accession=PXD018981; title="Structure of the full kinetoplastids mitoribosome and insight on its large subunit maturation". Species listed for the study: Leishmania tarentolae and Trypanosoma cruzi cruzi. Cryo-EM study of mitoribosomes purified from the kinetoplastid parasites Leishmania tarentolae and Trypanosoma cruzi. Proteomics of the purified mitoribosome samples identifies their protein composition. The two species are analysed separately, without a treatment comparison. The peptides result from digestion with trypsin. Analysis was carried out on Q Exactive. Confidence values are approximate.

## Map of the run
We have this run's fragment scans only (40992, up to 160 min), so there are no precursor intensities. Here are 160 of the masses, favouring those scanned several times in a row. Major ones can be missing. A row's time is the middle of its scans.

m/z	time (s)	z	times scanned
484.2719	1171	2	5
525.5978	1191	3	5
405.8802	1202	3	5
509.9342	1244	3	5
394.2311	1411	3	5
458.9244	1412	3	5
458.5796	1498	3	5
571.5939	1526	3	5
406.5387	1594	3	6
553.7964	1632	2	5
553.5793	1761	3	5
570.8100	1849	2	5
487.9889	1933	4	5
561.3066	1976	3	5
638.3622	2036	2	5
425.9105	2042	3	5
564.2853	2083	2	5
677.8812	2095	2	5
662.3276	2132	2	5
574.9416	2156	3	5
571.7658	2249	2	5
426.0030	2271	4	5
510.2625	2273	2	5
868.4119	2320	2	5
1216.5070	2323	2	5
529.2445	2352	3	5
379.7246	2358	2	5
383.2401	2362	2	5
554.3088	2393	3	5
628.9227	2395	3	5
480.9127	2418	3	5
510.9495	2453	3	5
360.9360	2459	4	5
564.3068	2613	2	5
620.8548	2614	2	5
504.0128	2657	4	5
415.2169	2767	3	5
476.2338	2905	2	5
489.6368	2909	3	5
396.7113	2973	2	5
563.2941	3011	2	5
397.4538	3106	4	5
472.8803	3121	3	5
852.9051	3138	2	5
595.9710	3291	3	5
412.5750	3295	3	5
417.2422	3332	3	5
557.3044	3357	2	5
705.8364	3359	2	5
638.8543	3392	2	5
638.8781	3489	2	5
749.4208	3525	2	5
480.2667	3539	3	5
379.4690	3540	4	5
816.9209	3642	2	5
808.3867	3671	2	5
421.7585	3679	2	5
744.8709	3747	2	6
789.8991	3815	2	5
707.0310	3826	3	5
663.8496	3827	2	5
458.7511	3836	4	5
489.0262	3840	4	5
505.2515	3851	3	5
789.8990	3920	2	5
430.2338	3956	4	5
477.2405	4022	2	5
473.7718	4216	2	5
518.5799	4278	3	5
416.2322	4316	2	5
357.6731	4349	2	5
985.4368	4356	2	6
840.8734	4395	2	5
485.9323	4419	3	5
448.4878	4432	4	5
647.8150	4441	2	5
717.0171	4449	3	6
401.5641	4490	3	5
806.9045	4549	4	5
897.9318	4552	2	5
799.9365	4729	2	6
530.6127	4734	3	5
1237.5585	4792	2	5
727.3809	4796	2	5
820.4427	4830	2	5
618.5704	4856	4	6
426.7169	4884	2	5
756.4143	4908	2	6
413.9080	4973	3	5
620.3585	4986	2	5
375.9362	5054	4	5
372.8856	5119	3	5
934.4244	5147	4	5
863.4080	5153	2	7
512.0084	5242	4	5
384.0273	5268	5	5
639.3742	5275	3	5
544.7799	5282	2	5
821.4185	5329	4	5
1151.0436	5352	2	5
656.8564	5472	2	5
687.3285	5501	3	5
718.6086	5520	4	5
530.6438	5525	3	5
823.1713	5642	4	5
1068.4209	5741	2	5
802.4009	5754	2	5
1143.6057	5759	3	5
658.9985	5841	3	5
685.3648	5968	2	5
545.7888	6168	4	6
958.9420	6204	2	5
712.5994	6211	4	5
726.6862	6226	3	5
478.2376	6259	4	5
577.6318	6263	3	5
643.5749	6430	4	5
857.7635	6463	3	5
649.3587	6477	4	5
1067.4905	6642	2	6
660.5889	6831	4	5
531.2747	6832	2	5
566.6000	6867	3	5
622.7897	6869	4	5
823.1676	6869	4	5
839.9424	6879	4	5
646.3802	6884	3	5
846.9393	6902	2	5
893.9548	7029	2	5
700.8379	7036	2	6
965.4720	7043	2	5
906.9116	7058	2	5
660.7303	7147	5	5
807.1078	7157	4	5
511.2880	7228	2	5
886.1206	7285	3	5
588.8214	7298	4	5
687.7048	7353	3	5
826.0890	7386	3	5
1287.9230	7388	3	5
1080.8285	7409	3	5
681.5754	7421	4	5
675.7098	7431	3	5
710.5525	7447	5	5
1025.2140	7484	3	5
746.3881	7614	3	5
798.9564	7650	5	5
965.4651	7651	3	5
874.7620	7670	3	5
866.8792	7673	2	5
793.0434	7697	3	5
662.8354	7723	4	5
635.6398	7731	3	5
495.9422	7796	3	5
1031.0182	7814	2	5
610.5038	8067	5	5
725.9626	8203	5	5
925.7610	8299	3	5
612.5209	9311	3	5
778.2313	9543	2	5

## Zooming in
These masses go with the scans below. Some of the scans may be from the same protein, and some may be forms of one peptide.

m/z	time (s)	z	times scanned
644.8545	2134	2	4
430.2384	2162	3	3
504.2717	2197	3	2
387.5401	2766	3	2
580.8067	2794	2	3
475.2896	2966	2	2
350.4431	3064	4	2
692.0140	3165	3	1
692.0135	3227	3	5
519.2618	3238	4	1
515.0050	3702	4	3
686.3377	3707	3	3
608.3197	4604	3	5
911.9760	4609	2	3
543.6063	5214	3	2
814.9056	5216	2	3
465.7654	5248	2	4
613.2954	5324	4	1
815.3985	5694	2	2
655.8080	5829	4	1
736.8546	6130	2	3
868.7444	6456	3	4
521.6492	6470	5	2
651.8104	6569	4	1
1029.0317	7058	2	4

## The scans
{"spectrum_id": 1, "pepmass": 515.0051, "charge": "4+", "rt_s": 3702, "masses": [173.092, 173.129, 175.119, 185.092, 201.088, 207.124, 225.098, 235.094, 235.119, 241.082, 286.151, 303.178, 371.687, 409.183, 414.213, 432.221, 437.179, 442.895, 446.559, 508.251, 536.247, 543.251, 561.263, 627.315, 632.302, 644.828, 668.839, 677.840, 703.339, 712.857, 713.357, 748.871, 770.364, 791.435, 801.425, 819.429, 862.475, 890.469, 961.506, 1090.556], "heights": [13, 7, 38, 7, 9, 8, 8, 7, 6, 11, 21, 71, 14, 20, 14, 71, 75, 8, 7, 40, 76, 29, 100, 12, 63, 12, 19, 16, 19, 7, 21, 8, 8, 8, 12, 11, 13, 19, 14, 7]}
Possible identities: {"(pyro)-QTSHVPHVRPMTAAEEQR": "99%"}
Peak assignments: 561.263 is y4 | 536.247 is b5 | 437.179 is b4 | 432.221 is y3 | 303.178 is y2 | 632.302 is y5 | 508.251 is a5 | 175.119 is y1 | 543.251 is y4-H2O | 713.357 is b13++ | 286.151 is y2-NH3 | 409.183 is a4 | 703.339 is y6 | 668.839 is b12-H2O++ | 677.840 is b12++ | 414.213 is y3-H2O | 173.092 is TA internal | 627.315 is b11++ | 201.088 is AE internal | 225.098 is SH internal | 207.124 is PH-CO internal | 748.871 is b14++ | 770.364 is b7 | 185.092 is a2 | 712.857 is y12++ | 235.119 is PH internal

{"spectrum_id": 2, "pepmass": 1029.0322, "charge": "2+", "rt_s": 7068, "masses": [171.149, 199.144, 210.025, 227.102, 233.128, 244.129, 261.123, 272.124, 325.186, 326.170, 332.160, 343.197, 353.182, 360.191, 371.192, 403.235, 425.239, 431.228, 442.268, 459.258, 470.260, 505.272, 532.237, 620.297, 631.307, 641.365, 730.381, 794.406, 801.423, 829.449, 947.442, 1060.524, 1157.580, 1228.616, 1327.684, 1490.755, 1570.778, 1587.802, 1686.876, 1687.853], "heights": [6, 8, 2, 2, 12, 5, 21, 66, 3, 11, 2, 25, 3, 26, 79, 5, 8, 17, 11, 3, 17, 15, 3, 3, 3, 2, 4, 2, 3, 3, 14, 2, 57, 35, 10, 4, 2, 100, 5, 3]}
Possible identities: {"GDVVVPYVAPLPTEDAGTTR": "99%"}
Peak assignments: 1587.802 is y15 | 371.192 is b4 | 272.124 is b3 | 1157.580 is y11 | 1228.616 is y12 | 360.191 is y3-NH3 | 343.197 is a4 | 261.123 is PY internal | 470.260 is b5 | 431.228 is PYVA internal | 505.272 is y5 | 947.442 is y9 | 233.128 is PY-CO internal | 442.268 is a5 | 1327.684 is y13 | 199.144 is VV internal | 171.149 is VV-CO internal | 1686.876 is y16 | 244.129 is a3 | 730.381 is b7 | 1490.755 is y14 | 620.297 is y6 | 829.449 is b8 | 353.182 is b4-H2O | 459.258 is VVPY internal | 794.406 is y15++ | 641.365 is PYVAPL internal | 1570.778 is y15-NH3 | 1060.524 is y10

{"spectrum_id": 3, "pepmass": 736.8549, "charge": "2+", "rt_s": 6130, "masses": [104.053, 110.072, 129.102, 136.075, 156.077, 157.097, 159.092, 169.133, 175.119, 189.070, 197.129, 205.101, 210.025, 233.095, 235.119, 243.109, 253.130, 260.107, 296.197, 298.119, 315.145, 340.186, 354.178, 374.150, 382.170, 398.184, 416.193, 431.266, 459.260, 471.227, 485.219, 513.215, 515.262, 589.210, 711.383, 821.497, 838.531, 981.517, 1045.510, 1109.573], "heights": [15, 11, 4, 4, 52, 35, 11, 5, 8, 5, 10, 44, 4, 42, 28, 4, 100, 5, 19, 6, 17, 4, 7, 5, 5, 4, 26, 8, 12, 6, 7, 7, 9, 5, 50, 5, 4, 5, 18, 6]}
Possible identities: {"TMMGANGVPVVYPH": "99%"}
Peak assignments: 253.130 is y2 | 156.077 is y1 | 711.383 is y6 | 205.101 is a2 | 233.095 is b2 | 157.097 is GV internal | 235.119 is y2-H2O | 416.193 is y3 | 296.197 is VPV internal | 104.053 is imm(M) | 459.260 is PVVY internal | 110.072 is imm(H) | 197.129 is VP internal | 515.262 is y4 | 1109.573 is y11 | 189.070 is MG internal | 169.133 is VP-CO internal | 981.517 is y9 | 374.150 is MGAN internal | 260.107 is MGA internal | 589.210 is b6-NH3 | 136.075 is imm(Y) | 398.184 is y3-H2O | 129.102 is GV-CO internal | 243.109 is GAN internal

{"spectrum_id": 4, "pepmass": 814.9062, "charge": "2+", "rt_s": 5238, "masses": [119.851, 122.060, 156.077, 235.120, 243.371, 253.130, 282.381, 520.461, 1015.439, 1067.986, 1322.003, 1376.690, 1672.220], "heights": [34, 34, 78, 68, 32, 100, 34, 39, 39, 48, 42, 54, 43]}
Possible identities: {"RTMMGANGVPVVYPH": "60%", "other": "40%"}
Peak assignments: 253.130 is y2 | 156.077 is y1 | 235.120 is y2-H2O | 1376.690 is b13

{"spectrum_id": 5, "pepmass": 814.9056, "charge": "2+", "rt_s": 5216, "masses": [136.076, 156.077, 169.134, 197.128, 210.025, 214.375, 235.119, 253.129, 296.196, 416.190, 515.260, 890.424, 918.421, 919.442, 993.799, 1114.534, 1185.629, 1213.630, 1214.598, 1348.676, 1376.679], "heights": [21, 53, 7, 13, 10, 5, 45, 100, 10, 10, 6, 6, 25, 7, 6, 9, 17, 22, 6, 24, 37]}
Against scan 3, this peptide measures about 156.10 Da heavier. The peaks in common include scan 3's y1, y2, y3 and y4.
Possible identities: {"RTMMGANGVPVVYPH": "90%"}
Peak assignments: 253.129 is y2 | 156.077 is y1 | 235.119 is y2-H2O | 1376.679 is b13 | 918.421 is b9 | 1348.676 is a13 | 1213.630 is b12 | 136.076 is imm(Y) | 197.128 is VP internal | 416.190 is y3 | 296.196 is VPV internal | 1114.534 is b11 | 169.134 is VP-CO internal | 515.260 is y4

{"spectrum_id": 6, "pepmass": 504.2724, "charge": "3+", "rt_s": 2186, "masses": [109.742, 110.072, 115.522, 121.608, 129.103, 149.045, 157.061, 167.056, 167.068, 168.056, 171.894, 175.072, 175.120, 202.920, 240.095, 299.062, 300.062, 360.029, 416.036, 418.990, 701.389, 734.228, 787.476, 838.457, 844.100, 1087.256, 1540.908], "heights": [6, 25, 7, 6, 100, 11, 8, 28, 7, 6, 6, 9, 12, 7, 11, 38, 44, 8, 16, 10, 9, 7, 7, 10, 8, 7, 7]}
Possible identities: unassigned

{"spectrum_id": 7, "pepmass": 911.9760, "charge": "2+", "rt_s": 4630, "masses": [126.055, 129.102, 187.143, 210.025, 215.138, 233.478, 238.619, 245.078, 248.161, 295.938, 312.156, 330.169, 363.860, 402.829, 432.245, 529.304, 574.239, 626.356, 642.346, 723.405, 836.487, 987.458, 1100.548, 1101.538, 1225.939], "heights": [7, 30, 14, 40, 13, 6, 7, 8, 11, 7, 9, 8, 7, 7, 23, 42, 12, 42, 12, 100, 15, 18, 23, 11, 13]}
Possible identities: {"LTDEN(deam)GDKILPPPPSTK": "95%"}
Peak assignments: 723.405 is y7 | 626.356 is y6 | 529.304 is y5 | 129.102 is y1-H2O | 1100.548 is b10 | 432.245 is y4 | 987.458 is b9 | 836.487 is y8 | 187.143 is a2 | 215.138 is b2 | 574.239 is b5 | 248.161 is y2 | 312.156 is b3-H2O | 245.078 is DE internal | 330.169 is b3

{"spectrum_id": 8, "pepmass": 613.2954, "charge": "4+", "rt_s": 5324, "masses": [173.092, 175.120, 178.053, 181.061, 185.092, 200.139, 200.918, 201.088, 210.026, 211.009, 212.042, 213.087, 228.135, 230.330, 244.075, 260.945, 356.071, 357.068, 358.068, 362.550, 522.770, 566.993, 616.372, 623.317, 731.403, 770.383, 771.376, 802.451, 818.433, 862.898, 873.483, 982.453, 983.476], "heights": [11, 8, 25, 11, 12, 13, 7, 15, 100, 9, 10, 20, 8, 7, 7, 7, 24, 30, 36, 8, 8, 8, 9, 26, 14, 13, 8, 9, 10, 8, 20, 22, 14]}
Possible identities: no peptide assigned

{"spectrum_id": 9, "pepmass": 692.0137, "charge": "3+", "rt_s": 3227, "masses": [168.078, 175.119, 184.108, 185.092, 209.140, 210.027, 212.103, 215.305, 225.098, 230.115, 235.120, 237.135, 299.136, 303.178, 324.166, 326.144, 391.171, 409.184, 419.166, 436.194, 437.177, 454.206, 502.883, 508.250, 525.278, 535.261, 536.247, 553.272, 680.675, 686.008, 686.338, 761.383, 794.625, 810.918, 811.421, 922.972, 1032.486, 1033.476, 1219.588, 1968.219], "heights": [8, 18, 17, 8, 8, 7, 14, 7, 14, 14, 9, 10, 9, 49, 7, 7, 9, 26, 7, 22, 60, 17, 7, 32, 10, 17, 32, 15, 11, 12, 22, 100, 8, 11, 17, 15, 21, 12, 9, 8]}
Against scan 1, this peptide measures about 17.03 Da heavier. The peaks in common include scan 1's y1 and y2. Moved by the same mass: that scan's b4 to 454.206, b5 to 553.272.
Possible identities: {"QTSHVPHVRPMTAAEEQR": "90%"}
Peak assignments: 761.383 is y13++ | 437.177 is b4-NH3 | 303.178 is y2 | 536.247 is b5-NH3 | 436.194 is b4-H2O | 686.338 is parent-H2O+++ iso1 | 1032.486 is y9 | 175.119 is y1 | 811.421 is y14++ iso1 | 535.261 is b5-H2O | 454.206 is b4 | 553.272 is b5 | 922.972 is y16++ | 225.098 is SH internal | 212.103 is b2-H2O | 230.115 is b2 | 686.008 is parent-H2O+++ | 810.918 is y14++ | 237.135 is HV internal | 525.278 is a5 | 299.136 is b3-H2O | 235.120 is PH internal | 209.140 is HV-CO internal | 326.144 is TSH internal | 324.166 is SHV internal

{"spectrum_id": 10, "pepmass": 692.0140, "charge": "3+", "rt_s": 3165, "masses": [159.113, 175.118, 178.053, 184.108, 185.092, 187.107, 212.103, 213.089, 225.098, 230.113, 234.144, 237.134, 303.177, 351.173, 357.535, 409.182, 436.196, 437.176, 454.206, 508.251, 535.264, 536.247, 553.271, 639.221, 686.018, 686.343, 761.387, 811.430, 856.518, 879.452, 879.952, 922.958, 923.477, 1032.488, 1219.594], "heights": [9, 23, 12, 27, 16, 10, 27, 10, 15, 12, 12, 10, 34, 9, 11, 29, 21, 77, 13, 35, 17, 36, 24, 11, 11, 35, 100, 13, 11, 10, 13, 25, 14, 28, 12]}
Same precursor as scan 9. The peaks in common include scan 9's b2, b4, b5, y1, y2, y9, y13++ and y16++.
Possible identities: {"QTSHVPHVRPMTAAEEQR": "90%"}
Peak assignments: 761.387 is y13++ | 437.176 is b4-NH3 | 536.247 is b5-NH3 | 686.343 is b12++ | 303.177 is y2 | 1032.488 is y9 | 212.103 is b2-H2O | 922.958 is y16++ | 553.271 is b5 | 175.118 is y1 | 436.196 is b4-H2O | 535.264 is b5-H2O | 225.098 is SH internal | 454.206 is b4 | 879.952 is y15++ iso1 | 230.113 is b2 | 686.018 is parent-H2O+++ | 879.452 is y15++ | 237.134 is HV internal | 213.089 is b2-NH3

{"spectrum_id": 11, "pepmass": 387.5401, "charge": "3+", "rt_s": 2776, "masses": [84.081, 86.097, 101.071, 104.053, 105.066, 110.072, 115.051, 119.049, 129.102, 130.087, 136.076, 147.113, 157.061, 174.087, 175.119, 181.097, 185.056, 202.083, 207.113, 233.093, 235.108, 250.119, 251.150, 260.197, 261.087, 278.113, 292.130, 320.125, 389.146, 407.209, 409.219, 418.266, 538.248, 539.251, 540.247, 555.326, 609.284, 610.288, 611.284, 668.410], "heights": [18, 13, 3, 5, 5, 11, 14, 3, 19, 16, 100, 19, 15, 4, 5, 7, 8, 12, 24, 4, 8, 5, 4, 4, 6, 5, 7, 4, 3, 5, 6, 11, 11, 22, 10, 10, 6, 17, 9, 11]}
Possible identities: {"SNYQLHSALK": "99%"}
Peak assignments: 136.076 is imm(Y) | 129.102 is y1-H2O | 147.113 is y1 | 84.081 is imm(K-NH3) | 130.087 is y1-NH3 | 86.097 is imm(L/I) | 202.083 is b2 | 668.410 is y6 | 110.072 is imm(H) | 418.266 is y4 | 555.326 is y5 | 185.056 is b2-NH3 | 292.130 is YQ internal | 409.219 is LHSA internal | 278.113 is NY internal | 250.119 is NY-CO internal | 260.197 is y2 | 174.087 is a2 | 251.150 is LH internal | 101.071 is imm(Q)

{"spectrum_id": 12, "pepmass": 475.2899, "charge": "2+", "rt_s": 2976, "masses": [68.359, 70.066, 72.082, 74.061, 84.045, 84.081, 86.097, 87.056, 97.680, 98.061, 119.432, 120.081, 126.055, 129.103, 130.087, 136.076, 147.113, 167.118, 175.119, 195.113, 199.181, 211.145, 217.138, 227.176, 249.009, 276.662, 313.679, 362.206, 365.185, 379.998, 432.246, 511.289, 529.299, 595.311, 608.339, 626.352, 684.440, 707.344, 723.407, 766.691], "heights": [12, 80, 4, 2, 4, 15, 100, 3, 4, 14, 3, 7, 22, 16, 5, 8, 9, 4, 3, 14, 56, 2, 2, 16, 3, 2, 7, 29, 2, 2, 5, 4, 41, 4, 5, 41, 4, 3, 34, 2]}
Against scan 7, the neutral mass is about 873.37 Da lighter. Recurring here: scan 7's y4, y5, y6 and y7. Moved by the same mass: scan 7's b10 to 227.176 (b2 here).
Possible identities: {"ILPPPPSTK": "99%"}
Peak assignments: 86.097 is imm(L/I) | 70.066 is imm(P) | 199.181 is a2 | 529.299 is y5 | 626.352 is y6 | 723.407 is y7 | 362.206 is y7++ | 129.103 is y1-H2O | 227.176 is b2 | 84.081 is imm(K-NH3) | 195.113 is PP internal | 147.113 is y1 | 313.679 is y6++ | 130.087 is y1-NH3 | 432.246 is y4 | 608.339 is y6-H2O | 167.118 is PP-CO internal | 511.289 is y5-H2O | 211.145 is LP internal | 74.061 is imm(T)

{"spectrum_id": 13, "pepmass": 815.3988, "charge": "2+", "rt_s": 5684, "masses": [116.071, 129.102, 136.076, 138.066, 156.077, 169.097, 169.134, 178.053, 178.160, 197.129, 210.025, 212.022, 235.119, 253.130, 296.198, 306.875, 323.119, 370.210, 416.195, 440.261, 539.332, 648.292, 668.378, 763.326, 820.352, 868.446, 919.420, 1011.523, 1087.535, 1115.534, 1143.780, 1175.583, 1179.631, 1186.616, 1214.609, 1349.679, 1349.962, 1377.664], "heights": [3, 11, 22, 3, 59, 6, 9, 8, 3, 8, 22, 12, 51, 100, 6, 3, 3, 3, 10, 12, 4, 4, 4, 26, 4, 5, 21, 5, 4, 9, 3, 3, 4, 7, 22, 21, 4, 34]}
Relative to scan 5, the neutral mass is about 0.99 Da heavier. Recurring here: that scan's y1, y2 and y3. Moved by the same mass: that scan's b9 to 919.420, b11 to 1115.534, b12 to 1214.609, b13 to 1377.664.
Possible identities: {"RTMMGAN(deam)GVPVVYPH": "98%"}
Peak assignments: 253.130 is y2 | 156.077 is y1 | 235.119 is y2-H2O | 1377.664 is b13 | 763.326 is b7 | 1214.609 is b12 | 136.076 is imm(Y) | 1349.679 is a13 | 919.420 is b9 | 416.195 is y3 | 1115.534 is b11 | 169.134 is VP-CO internal | 197.129 is VP internal | 1186.616 is a12 | 296.198 is VPV internal | 648.292 is b6 | 820.352 is b8 | 1087.535 is a11 | 138.066 is y1-H2O

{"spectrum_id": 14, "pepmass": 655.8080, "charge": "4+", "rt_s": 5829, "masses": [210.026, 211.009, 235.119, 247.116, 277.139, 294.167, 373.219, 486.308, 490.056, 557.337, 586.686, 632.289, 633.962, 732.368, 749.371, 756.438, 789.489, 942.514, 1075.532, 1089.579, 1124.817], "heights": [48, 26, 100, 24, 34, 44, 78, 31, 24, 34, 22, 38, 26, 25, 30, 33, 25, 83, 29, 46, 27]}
Possible identities: {"HRPDGSVNM(ox)GDDPHFWAQALPTR": "90%"}
Peak assignments: 235.119 is PH internal | 942.514 is y8 | 373.219 is y3 | 1089.579 is y9 | 294.167 is b2 | 632.289 is b6-H2O | 557.337 is y5 | 277.139 is b2-NH3 | 756.438 is y7 | 486.308 is y4 | 749.371 is b7

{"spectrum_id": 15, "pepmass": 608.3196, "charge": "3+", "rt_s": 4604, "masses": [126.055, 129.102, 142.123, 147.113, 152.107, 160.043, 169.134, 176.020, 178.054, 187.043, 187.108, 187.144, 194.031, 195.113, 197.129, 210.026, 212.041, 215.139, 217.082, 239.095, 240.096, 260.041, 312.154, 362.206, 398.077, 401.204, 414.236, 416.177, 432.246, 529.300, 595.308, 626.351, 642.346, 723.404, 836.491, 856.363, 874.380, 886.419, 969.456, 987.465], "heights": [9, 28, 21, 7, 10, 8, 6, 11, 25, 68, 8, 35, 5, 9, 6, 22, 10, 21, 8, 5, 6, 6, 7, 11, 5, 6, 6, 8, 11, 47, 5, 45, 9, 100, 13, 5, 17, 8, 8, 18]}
Same neutral mass as scan 7, at another charge and at about the same time. Shared peaks include scan 7's b2, b9, y4, y5, y6, y7 and y8.
Possible identities: {"LTDEN(deam)GDKILPPPPSTK": "80%", "other": "20%"}
Peak assignments: 723.404 is y7 | 529.300 is y5 | 626.351 is y6 | 187.144 is a2 | 129.102 is y1-H2O | 215.139 is b2 | 987.465 is b9 | 874.380 is b8 | 836.491 is y8 | 362.206 is y7++ | 432.246 is y4 | 195.113 is PP internal | 217.082 is TD internal | 416.177 is N(deam)GDK internal | 969.456 is b9-H2O | 312.154 is b3-H2O | 147.113 is y1 | 414.236 is y4-H2O | 197.129 is b2-H2O | 856.363 is b8-H2O

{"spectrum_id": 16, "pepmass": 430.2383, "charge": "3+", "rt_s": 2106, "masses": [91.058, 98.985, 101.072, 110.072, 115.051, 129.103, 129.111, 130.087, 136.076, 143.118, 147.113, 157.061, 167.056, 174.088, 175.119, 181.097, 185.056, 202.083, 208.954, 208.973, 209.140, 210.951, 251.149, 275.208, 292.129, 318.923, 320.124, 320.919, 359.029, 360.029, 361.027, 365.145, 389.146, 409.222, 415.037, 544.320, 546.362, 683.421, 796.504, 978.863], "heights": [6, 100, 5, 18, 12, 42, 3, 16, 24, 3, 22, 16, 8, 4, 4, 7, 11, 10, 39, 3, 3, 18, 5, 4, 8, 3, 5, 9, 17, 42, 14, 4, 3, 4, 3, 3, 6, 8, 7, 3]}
Against scan 11, this peptide measures about 128.09 Da heavier. Shared peaks include scan 11's b2 and y1. Moved by the same mass: scan 11's y4 to 546.362 (y5 here), y5 to 683.421 (y6 here), y6 to 796.504 (y7 here).
Possible identities: {"SNYQLHSALKK": "99%"}
Peak assignments: 129.103 is y1-H2O | 136.076 is imm(Y) | 147.113 is y1 | 110.072 is imm(H) | 130.087 is y1-NH3 | 185.056 is b2-NH3 | 202.083 is b2 | 683.421 is y6 | 796.504 is y7 | 546.362 is y5 | 101.072 is imm(Q) | 409.222 is LHSA internal | 174.088 is a2 | 365.145 is b3 | 275.208 is y2 | 544.320 is y9++

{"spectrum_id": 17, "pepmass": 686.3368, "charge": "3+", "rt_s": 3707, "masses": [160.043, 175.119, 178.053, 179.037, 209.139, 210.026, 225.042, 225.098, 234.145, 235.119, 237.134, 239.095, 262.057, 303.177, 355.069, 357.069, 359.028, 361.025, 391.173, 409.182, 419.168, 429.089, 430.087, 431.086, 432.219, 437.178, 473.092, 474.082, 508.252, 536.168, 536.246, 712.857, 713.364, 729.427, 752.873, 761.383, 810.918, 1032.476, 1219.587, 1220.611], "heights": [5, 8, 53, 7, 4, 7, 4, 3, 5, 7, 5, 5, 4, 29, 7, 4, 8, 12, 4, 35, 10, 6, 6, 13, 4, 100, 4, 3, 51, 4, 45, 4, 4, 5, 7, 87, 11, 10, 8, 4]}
The same neutral mass as scan 1, in a different charge state and at about the same time. Shared peaks include that scan's b4, b5, y1, y2, y3 and y12++.
Possible identities: {"(pyro)-QTSHVPHVRPMTAAEEQR": "90%"}
Peak assignments: 437.178 is b4 | 761.383 is y13++ | 508.252 is a5 | 536.246 is b5 | 409.182 is a4 | 303.177 is y2 | 810.918 is y14++ | 1032.476 is y9 | 419.168 is b4-H2O | 175.119 is y1 | 752.873 is y13-NH3++ | 235.119 is PH internal | 237.134 is HV internal | 432.219 is y3 | 713.364 is y12++ iso1 | 712.857 is y12++ | 209.139 is HV-CO internal | 225.098 is SH internal

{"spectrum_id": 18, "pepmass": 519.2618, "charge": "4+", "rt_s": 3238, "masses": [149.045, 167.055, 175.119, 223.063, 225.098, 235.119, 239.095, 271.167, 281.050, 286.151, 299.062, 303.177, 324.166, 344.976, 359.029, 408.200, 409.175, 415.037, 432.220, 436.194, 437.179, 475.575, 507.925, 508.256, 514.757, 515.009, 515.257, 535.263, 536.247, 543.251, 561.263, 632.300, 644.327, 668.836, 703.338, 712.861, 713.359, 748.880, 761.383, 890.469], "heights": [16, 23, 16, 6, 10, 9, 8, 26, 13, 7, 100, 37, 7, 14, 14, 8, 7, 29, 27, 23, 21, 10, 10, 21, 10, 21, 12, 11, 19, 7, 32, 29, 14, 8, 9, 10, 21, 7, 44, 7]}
The same neutral mass as scan 9, in a different charge state and at about the same time. Recurring here: that scan's y1, y2 and y13++.
Possible identities: {"QTSHVPHVRPMTAAEEQR": "99%"}
Peak assignments: 761.383 is y13++ | 303.177 is y2 | 561.263 is y4 | 632.300 is y5 | 432.220 is y3 | 436.194 is b4-H2O | 515.009 is parent-NH3++++ | 437.179 is b4-NH3 | 713.359 is b13-NH3++ | 536.247 is b5-NH3 | 175.119 is y1 | 644.327 is y11++ | 515.257 is parent-NH3++++ iso1 | 535.263 is b5-H2O | 712.861 is y12++ | 514.757 is parent-H2O++++ | 475.575 is y12+++ | 225.098 is SH internal | 507.925 is y13+++ | 235.119 is PH internal | 703.338 is y6 | 324.166 is SHV internal | 286.151 is y2-NH3 | 543.251 is y4-H2O | 748.880 is b14-NH3++

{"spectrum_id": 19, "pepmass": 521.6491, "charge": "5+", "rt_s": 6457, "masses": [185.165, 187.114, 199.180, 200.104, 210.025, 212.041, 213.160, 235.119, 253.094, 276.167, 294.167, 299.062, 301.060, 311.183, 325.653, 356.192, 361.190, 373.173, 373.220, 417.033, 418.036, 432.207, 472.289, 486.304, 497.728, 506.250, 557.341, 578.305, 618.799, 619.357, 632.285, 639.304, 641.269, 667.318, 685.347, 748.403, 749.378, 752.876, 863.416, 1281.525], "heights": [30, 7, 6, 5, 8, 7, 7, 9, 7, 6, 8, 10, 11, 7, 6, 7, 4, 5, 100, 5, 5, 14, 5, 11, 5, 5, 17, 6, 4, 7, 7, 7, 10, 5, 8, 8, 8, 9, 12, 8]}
Compared with scan 14, this peptide measures about 15.99 Da lighter. Recurring here: that scan's b2, b7, y3, y4 and y5.
Possible identities: {"HRPDGSVNMGDDPHFWAQALPTR": "99%"}
Peak assignments: 373.220 is y3 | 557.341 is y5 | 432.207 is b8++ | 863.416 is b8 | 486.304 is y4 | 641.269 is b12++ | 235.119 is PH internal | 294.167 is b2 | 749.378 is b7 | 1281.525 is b12 | 639.304 is PHFWA internal | 632.285 is b6-H2O | 187.114 is y3++ | 356.192 is y3-NH3 | 276.167 is y2 | 325.653 is b6++ | 506.250 is b4 | 200.104 is AQ internal | 497.728 is b9++

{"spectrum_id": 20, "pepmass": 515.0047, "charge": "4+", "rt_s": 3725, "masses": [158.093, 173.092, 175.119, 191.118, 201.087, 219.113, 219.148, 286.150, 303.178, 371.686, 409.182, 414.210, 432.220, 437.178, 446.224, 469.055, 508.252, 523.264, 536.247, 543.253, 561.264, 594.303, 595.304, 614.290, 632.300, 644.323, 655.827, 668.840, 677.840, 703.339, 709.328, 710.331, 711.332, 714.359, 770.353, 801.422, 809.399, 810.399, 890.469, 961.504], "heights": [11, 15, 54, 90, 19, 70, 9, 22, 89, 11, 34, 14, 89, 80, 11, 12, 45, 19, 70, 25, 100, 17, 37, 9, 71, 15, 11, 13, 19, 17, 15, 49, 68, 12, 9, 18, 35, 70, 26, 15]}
The same neutral mass as scan 17, in a different charge state and at about the same time. Recurring here: that scan's b4, b5, y1, y2 and y3.
Possible identities: {"(pyro)-QTSHVPHVRPMTAAEEQR": "99%"}
Peak assignments: 561.264 is y4 | 432.220 is y3 | 303.178 is y2 | 437.178 is b4 | 632.300 is y5 | 536.247 is b5 | 175.119 is y1 | 508.252 is a5 | 409.182 is a4 | 543.253 is y4-H2O | 286.150 is y2-NH3 | 677.840 is b12++ | 201.087 is AE internal | 703.339 is y6 | 644.323 is y11++ | 173.092 is TA internal | 414.210 is y3-H2O | 668.840 is b12-H2O++ | 158.093 is y1-NH3 | 614.290 is y5-H2O | 770.353 is b7

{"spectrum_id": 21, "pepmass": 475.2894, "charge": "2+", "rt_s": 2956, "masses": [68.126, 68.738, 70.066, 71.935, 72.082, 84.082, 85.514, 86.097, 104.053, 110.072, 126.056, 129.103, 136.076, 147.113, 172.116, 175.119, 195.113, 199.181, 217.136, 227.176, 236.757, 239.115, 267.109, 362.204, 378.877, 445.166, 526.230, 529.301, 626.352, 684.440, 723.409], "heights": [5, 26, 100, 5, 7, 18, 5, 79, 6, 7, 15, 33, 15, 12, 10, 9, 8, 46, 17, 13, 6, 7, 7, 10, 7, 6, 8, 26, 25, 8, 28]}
The same precursor as scan 12 and at about the same time. The peaks in common include scan 12's b2, y1, y5, y6, y7 and y7++.
Possible identities: {"ILPPPPSTK": "98%"}
Peak assignments: 70.066 is imm(P) | 86.097 is imm(L/I) | 199.181 is a2 | 129.103 is y1-H2O | 723.409 is y7 | 529.301 is y5 | 626.352 is y6 | 84.082 is imm(K-NH3) | 227.176 is b2 | 147.113 is y1 | 362.204 is y7++ | 195.113 is PP internal

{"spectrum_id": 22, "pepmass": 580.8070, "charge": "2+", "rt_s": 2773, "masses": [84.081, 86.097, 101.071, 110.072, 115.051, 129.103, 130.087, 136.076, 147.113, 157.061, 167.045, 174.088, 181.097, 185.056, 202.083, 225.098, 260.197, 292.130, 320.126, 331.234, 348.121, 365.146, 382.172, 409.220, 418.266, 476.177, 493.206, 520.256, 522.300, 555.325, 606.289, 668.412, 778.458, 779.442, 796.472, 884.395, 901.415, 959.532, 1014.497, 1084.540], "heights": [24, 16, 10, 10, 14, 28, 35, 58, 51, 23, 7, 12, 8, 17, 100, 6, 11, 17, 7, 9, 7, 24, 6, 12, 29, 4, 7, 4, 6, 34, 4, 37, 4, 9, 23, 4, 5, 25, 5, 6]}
Same neutral mass as scan 11, in a different charge state and at about the same time. The peaks in common include that scan's b2, y1, y2, y4, y5 and y6.
Possible identities: {"SNYQLHSALK": "99%"}
Peak assignments: 202.083 is b2 | 136.076 is imm(Y) | 147.113 is y1 | 668.412 is y6 | 130.087 is y1-NH3 | 555.325 is y5 | 418.266 is y4 | 129.103 is y1-H2O | 959.532 is y8 | 365.146 is b3 | 84.081 is imm(K-NH3) | 796.472 is y7 | 185.056 is b2-NH3 | 292.130 is YQ internal | 86.097 is imm(L/I) | 409.220 is LHSA internal | 174.088 is a2 | 260.197 is y2 | 110.072 is imm(H) | 101.071 is imm(Q) | 331.234 is y3 | 779.442 is y7-NH3 | 493.206 is b4 | 348.121 is b3-NH3 | 225.098 is HS internal | 1014.497 is b9 | 901.415 is b8 | 778.458 is y7-H2O | 884.395 is b8-NH3 | 476.177 is b4-NH3 | 606.289 is b5

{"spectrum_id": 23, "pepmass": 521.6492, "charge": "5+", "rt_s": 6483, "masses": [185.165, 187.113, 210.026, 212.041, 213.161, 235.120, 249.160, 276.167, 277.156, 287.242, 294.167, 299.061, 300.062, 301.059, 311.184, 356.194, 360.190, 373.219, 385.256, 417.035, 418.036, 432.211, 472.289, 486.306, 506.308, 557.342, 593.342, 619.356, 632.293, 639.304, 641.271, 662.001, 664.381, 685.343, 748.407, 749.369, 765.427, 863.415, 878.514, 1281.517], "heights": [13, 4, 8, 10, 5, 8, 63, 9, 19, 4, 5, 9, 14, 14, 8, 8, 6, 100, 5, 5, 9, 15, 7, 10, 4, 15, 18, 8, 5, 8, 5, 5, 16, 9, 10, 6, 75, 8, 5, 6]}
The same precursor as scan 19 and at about the same time. Recurring here: that scan's b8++, b12, b12++, y2, y3, y3++, y4 and y5.
Possible identities: {"HRPDGSVNMGDDPHFWAQALPTR": "90%"}
Peak assignments: 373.219 is y3 | 557.342 is y5 | 432.211 is b8++ | 486.306 is y4 | 276.167 is y2 | 863.415 is b8 | 639.304 is PHFWA internal | 356.194 is y3-NH3 | 749.369 is b7 | 1281.517 is b12 | 294.167 is b2 | 641.271 is b12++ | 632.293 is b6-H2O | 187.113 is y3++

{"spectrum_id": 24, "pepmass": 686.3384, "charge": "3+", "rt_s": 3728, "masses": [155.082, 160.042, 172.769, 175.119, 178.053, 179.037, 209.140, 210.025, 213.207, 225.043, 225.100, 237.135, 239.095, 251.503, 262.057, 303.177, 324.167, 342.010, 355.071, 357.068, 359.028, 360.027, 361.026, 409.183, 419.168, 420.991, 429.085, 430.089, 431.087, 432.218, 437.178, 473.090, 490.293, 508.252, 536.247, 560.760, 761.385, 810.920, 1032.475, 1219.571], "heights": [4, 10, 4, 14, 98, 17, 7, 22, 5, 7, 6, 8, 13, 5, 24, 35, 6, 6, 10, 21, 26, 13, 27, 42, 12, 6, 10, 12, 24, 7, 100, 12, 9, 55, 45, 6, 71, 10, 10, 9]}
Same neutral mass as scan 1, at another charge and at about the same time. Shared peaks include scan 1's b4, b5, y1, y2 and y3.
Possible identities: {"(pyro)-QTSHVPHVRPMTAAEEQR": "90%"}
Peak assignments: 437.178 is b4 | 761.385 is y13++ | 508.252 is a5 | 536.247 is b5 | 409.183 is a4 | 303.177 is y2 | 175.119 is y1 | 419.168 is b4-H2O | 1032.475 is y9 | 810.920 is y14++ | 432.218 is y3 | 324.167 is SHV internal

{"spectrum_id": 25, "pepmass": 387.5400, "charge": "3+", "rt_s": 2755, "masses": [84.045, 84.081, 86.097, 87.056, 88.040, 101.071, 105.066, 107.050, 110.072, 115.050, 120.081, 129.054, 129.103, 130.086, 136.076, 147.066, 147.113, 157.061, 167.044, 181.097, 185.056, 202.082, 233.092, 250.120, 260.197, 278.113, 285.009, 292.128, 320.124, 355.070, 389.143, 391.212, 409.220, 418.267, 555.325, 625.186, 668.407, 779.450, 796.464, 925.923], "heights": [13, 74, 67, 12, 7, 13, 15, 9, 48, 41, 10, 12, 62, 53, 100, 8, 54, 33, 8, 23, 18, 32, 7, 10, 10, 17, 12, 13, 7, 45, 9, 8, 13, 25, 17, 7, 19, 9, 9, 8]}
Same precursor as scan 11 and at about the same time. The peaks in common include that scan's b2, y1, y2, y4, y5 and y6.
Possible identities: {"SNYQLHSALK": "99%"}
Peak assignments: 136.076 is imm(Y) | 84.081 is imm(K-NH3) | 86.097 is imm(L/I) | 129.103 is y1-H2O | 147.113 is y1 | 130.086 is y1-NH3 | 110.072 is imm(H) | 202.082 is b2 | 418.267 is y4 | 668.407 is y6 | 185.056 is b2-NH3 | 278.113 is NY internal | 555.325 is y5 | 409.220 is LHSA internal | 84.045 is imm(Q-NH3) | 101.071 is imm(Q) | 292.128 is YQ internal | 87.056 is imm(N) | 250.120 is NY-CO internal | 260.197 is y2 | 796.464 is y7 | 779.450 is y7-NH3

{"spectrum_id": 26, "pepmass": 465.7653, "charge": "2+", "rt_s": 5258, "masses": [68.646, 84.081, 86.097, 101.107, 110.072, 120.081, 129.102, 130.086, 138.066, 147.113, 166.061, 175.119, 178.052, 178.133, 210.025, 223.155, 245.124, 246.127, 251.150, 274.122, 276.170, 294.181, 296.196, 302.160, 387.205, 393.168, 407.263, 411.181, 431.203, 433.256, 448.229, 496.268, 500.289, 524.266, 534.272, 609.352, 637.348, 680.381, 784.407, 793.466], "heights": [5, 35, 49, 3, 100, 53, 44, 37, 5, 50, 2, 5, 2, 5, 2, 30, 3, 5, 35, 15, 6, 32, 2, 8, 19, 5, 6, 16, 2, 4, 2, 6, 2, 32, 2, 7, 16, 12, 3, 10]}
Possible identities: {"HLC(cam)LLFK": "99%"}
Peak assignments: 110.072 is imm(H) | 120.081 is imm(F) | 147.113 is y1 | 86.097 is imm(L/I) | 129.102 is y1-H2O | 130.086 is y1-NH3 | 84.081 is imm(K-NH3) | 251.150 is b2 | 524.266 is b4 | 294.181 is y2 | 223.155 is a2 | 387.205 is LC(cam)L internal | 637.348 is b5 | 411.181 is b3 | 274.122 is LC(cam) internal | 680.381 is y5 | 793.466 is y6 | 609.352 is a5 | 276.170 is y2-H2O | 407.263 is y3 | 496.268 is a4 | 246.127 is LC(cam)-CO internal | 393.168 is b3-H2O | 101.107 is imm(K) | 500.289 is LC(cam)LL internal | 534.272 is C(cam)LLF internal

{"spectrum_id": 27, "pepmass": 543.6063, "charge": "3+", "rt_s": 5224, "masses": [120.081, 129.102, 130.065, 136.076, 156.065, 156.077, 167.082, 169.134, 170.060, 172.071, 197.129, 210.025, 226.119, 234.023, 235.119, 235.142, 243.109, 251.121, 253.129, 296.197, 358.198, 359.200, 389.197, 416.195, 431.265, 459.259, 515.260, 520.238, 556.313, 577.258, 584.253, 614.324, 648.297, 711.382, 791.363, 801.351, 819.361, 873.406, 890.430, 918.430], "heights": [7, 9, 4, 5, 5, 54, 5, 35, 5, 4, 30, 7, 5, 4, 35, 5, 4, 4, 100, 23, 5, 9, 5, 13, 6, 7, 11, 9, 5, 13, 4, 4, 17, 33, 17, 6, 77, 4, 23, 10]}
The same neutral mass as scan 5, at another charge and at about the same time. Shared peaks include scan 5's b9, y1, y2, y3 and y4.
Possible identities: {"RTMMGANGVPVVYPH": "99%"}
Peak assignments: 253.129 is y2 | 819.361 is b8 | 156.077 is y1 | 235.119 is y2-H2O | 169.134 is VP-CO internal | 711.382 is y6 | 197.129 is VP internal | 890.430 is a9 | 296.197 is VPV internal | 791.363 is a8 | 648.297 is b6 | 577.258 is b5 | 416.195 is y3 | 515.260 is y4 | 918.430 is b9 | 520.238 is b4 | 459.259 is PVVY internal | 801.351 is b8-H2O | 389.197 is b3 | 556.313 is PVVYP internal | 136.076 is imm(Y) | 172.071 is NG internal | 614.324 is y5 | 243.109 is GAN internal

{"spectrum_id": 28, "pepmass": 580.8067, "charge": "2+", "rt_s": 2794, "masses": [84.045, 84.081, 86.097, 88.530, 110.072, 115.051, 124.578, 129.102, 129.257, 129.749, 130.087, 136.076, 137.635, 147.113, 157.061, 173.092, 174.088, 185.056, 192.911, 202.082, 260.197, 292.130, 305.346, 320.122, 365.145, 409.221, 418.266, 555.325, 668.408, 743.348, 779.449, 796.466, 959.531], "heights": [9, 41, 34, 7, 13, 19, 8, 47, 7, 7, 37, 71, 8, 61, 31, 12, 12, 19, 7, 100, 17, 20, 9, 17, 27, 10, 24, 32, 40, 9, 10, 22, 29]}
Same neutral mass as scan 11, at another charge and at about the same time. The peaks in common include that scan's b2, y1, y2, y4, y5 and y6.
Possible identities: {"SNYQLHSALK": "99%"}
Peak assignments: 202.082 is b2 | 136.076 is imm(Y) | 147.113 is y1 | 129.102 is y1-H2O | 84.081 is imm(K-NH3) | 668.408 is y6 | 130.087 is y1-NH3 | 86.097 is imm(L/I) | 555.325 is y5 | 959.531 is y8 | 365.145 is b3 | 418.266 is y4 | 796.466 is y7 | 292.130 is YQ internal | 185.056 is b2-NH3 | 260.197 is y2 | 110.072 is imm(H) | 174.088 is a2 | 409.221 is LHSA internal | 84.045 is imm(Q-NH3) | 743.348 is b6

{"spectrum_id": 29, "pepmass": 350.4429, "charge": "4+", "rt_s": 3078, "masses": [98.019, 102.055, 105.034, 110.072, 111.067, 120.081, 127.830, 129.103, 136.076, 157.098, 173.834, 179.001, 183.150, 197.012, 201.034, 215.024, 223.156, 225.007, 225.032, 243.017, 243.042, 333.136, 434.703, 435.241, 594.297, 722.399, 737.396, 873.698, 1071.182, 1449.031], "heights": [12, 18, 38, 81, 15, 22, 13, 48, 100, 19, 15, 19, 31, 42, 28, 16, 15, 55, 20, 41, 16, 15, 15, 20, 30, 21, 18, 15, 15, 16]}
Possible identities: unassigned

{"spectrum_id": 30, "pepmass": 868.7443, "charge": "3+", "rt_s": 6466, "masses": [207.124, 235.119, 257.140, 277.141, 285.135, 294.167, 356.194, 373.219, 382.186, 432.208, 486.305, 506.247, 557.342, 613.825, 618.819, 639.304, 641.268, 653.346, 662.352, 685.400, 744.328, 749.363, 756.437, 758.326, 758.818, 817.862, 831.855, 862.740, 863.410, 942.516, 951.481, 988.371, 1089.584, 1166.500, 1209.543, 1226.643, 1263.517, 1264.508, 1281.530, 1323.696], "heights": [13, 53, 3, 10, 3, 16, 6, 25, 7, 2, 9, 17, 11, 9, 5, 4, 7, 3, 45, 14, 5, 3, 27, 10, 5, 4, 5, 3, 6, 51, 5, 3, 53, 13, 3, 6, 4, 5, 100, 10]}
The same neutral mass as scan 23, in a different charge state and at about the same time. Recurring here: that scan's b7, b8, b8++, b12, b12++, y3, y4 and y5.
Possible identities: {"HRPDGSVNMGDDPHFWAQALPTR": "99%"}
Peak assignments: 1281.530 is b12 | 1089.584 is y9 | 235.119 is PH internal | 942.516 is y8 | 662.352 is y11++ | 756.437 is y7 | 373.219 is y3 | 506.247 is b4 | 294.167 is b2 | 685.400 is y6 | 1166.500 is b11 | 207.124 is PH-CO internal | 557.342 is y5 | 277.141 is b2-NH3 | 1323.696 is y11 | 758.326 is b14++ | 613.825 is y10++ | 486.305 is y4 | 641.268 is b12++ | 382.186 is PHF internal | 1226.643 is y10 | 863.410 is b8 | 356.194 is y3-NH3 | 831.855 is b15++ | 1264.508 is b12-NH3 | 1263.517 is b12-H2O | 639.304 is PHFWA internal | 653.346 is y11-H2O++ | 285.135 is HF internal | 862.740 is parent-H2O+++ | 749.363 is b7 | 257.140 is HF-CO internal | 432.208 is b8++

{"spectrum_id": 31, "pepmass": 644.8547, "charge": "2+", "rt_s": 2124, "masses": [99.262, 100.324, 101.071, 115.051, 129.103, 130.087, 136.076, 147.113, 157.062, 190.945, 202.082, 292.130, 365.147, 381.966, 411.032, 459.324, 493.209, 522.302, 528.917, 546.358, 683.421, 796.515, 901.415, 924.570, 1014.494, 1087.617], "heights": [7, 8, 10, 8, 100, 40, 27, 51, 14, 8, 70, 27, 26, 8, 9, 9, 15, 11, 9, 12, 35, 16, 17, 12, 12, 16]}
The same neutral mass as scan 16, at another charge and at about the same time. Recurring here: scan 16's b2, b3, y1, y5, y6 and y7.
Possible identities: {"SNYQLHSALKK": "99%"}
Peak assignments: 129.103 is y1-H2O | 202.082 is b2 | 147.113 is y1 | 130.087 is y1-NH3 | 683.421 is y6 | 136.076 is imm(Y) | 292.130 is YQ internal | 365.147 is b3 | 901.415 is b8 | 1087.617 is y9 | 796.515 is y7 | 493.209 is b4 | 1014.494 is b9 | 546.358 is y5 | 924.570 is y8 | 101.071 is imm(Q) | 459.324 is y4

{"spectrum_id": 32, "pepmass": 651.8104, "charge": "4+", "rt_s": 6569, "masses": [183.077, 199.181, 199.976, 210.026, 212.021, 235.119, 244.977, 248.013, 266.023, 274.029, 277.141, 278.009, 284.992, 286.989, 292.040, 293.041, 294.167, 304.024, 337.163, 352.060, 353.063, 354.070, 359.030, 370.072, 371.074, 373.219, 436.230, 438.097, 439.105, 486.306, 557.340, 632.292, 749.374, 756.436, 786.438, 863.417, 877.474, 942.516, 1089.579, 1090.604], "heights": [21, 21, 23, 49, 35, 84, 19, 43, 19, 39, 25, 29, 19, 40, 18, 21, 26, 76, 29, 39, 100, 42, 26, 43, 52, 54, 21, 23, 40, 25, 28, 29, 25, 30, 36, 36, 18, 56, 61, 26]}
The same neutral mass as scan 30, at another charge, but 2 min later. Recurring here: scan 30's b7, b8, y3, y4, y5, y7, y8 and y9.
Possible identities: {"HRPDGSVNMGDDPHFWAQALPTR": "90%"}
Peak assignments: 1089.579 is y9 | 942.516 is y8 | 373.219 is y3 | 863.417 is b8 | 756.436 is y7 | 632.292 is b6-H2O | 557.340 is y5 | 294.167 is b2 | 277.141 is b2-NH3 | 749.374 is b7 | 486.306 is y4

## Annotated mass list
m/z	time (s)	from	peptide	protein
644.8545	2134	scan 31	SNYQLHSALKK	Phosphatidylethanolamine-binding protein (A0A640KQW7)
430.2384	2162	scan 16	SNYQLHSALKK	Phosphatidylethanolamine-binding protein (A0A640KQW7)
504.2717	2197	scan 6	unlabelled	-
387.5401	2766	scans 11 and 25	SNYQLHSALK	Phosphatidylethanolamine-binding protein (A0A640KQW7)
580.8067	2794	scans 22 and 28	SNYQLHSALK	Phosphatidylethanolamine-binding protein (A0A640KQW7)
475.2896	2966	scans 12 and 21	ILPPPPSTK	Phosphatidylethanolamine-binding protein (A0A640KQW7)
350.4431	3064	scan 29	unlabelled	-
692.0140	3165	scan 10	QTSHVPHVRPMTAAEEQR	Phosphatidylethanolamine-binding protein (A0A640KQW7)
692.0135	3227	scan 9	QTSHVPHVRPMTAAEEQR	Phosphatidylethanolamine-binding protein (A0A640KQW7)
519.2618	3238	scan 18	QTSHVPHVRPMTAAEEQR	Phosphatidylethanolamine-binding protein (A0A640KQW7)
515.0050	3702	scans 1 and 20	(pyro)-QTSHVPHVRPMTAAEEQR	Phosphatidylethanolamine-binding protein (A0A640KQW7)
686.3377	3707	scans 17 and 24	(pyro)-QTSHVPHVRPMTAAEEQR	Phosphatidylethanolamine-binding protein (A0A640KQW7)
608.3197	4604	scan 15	LTDEN(deam)GDKILPPPPSTK (uncertain)	Phosphatidylethanolamine-binding protein (A0A640KQW7), if the peptide is right
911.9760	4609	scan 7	LTDEN(deam)GDKILPPPPSTK	Phosphatidylethanolamine-binding protein (A0A640KQW7)
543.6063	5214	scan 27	RTMMGANGVPVVYPH	Phosphatidylethanolamine-binding protein (A0A640KQW7)
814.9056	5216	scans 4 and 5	RTMMGANGVPVVYPH	Phosphatidylethanolamine-binding protein (A0A640KQW7)
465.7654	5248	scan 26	HLC(cam)LLFK	Phosphatidylethanolamine-binding protein (A0A640KQW7)
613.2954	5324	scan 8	unlabelled	-
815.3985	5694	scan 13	RTMMGAN(deam)GVPVVYPH	Phosphatidylethanolamine-binding protein (A0A640KQW7)
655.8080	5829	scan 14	HRPDGSVNM(ox)GDDPHFWAQALPTR	Phosphatidylethanolamine-binding protein (A0A640KQW7)
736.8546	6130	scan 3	TMMGANGVPVVYPH	Phosphatidylethanolamine-binding protein (A0A640KQW7)
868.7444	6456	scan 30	HRPDGSVNMGDDPHFWAQALPTR	Phosphatidylethanolamine-binding protein (A0A640KQW7)
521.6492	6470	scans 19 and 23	HRPDGSVNMGDDPHFWAQALPTR	Phosphatidylethanolamine-binding protein (A0A640KQW7)
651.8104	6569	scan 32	HRPDGSVNMGDDPHFWAQALPTR	Phosphatidylethanolamine-binding protein (A0A640KQW7)
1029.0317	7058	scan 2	GDVVVPYVAPLPTEDAGTTR	Phosphatidylethanolamine-binding protein (A0A640KQW7)

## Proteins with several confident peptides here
- Scans 1, 2, 3, 5, 7, 9, 10, 11, 12, 13, 14, 16, 17, 18, 19, 20, 21, 22, 23, 24, 25, 26, 27, 28, 30, 31 and 32: 10 peptides of Phosphatidylethanolamine-binding protein (LtaPh_3218800, A0A640KQW7). These scans cover residues 233-249, 369-413, 421-431, 514-536 and 551-565 of its 565 residues. Scans 4 and 15 may belong here too.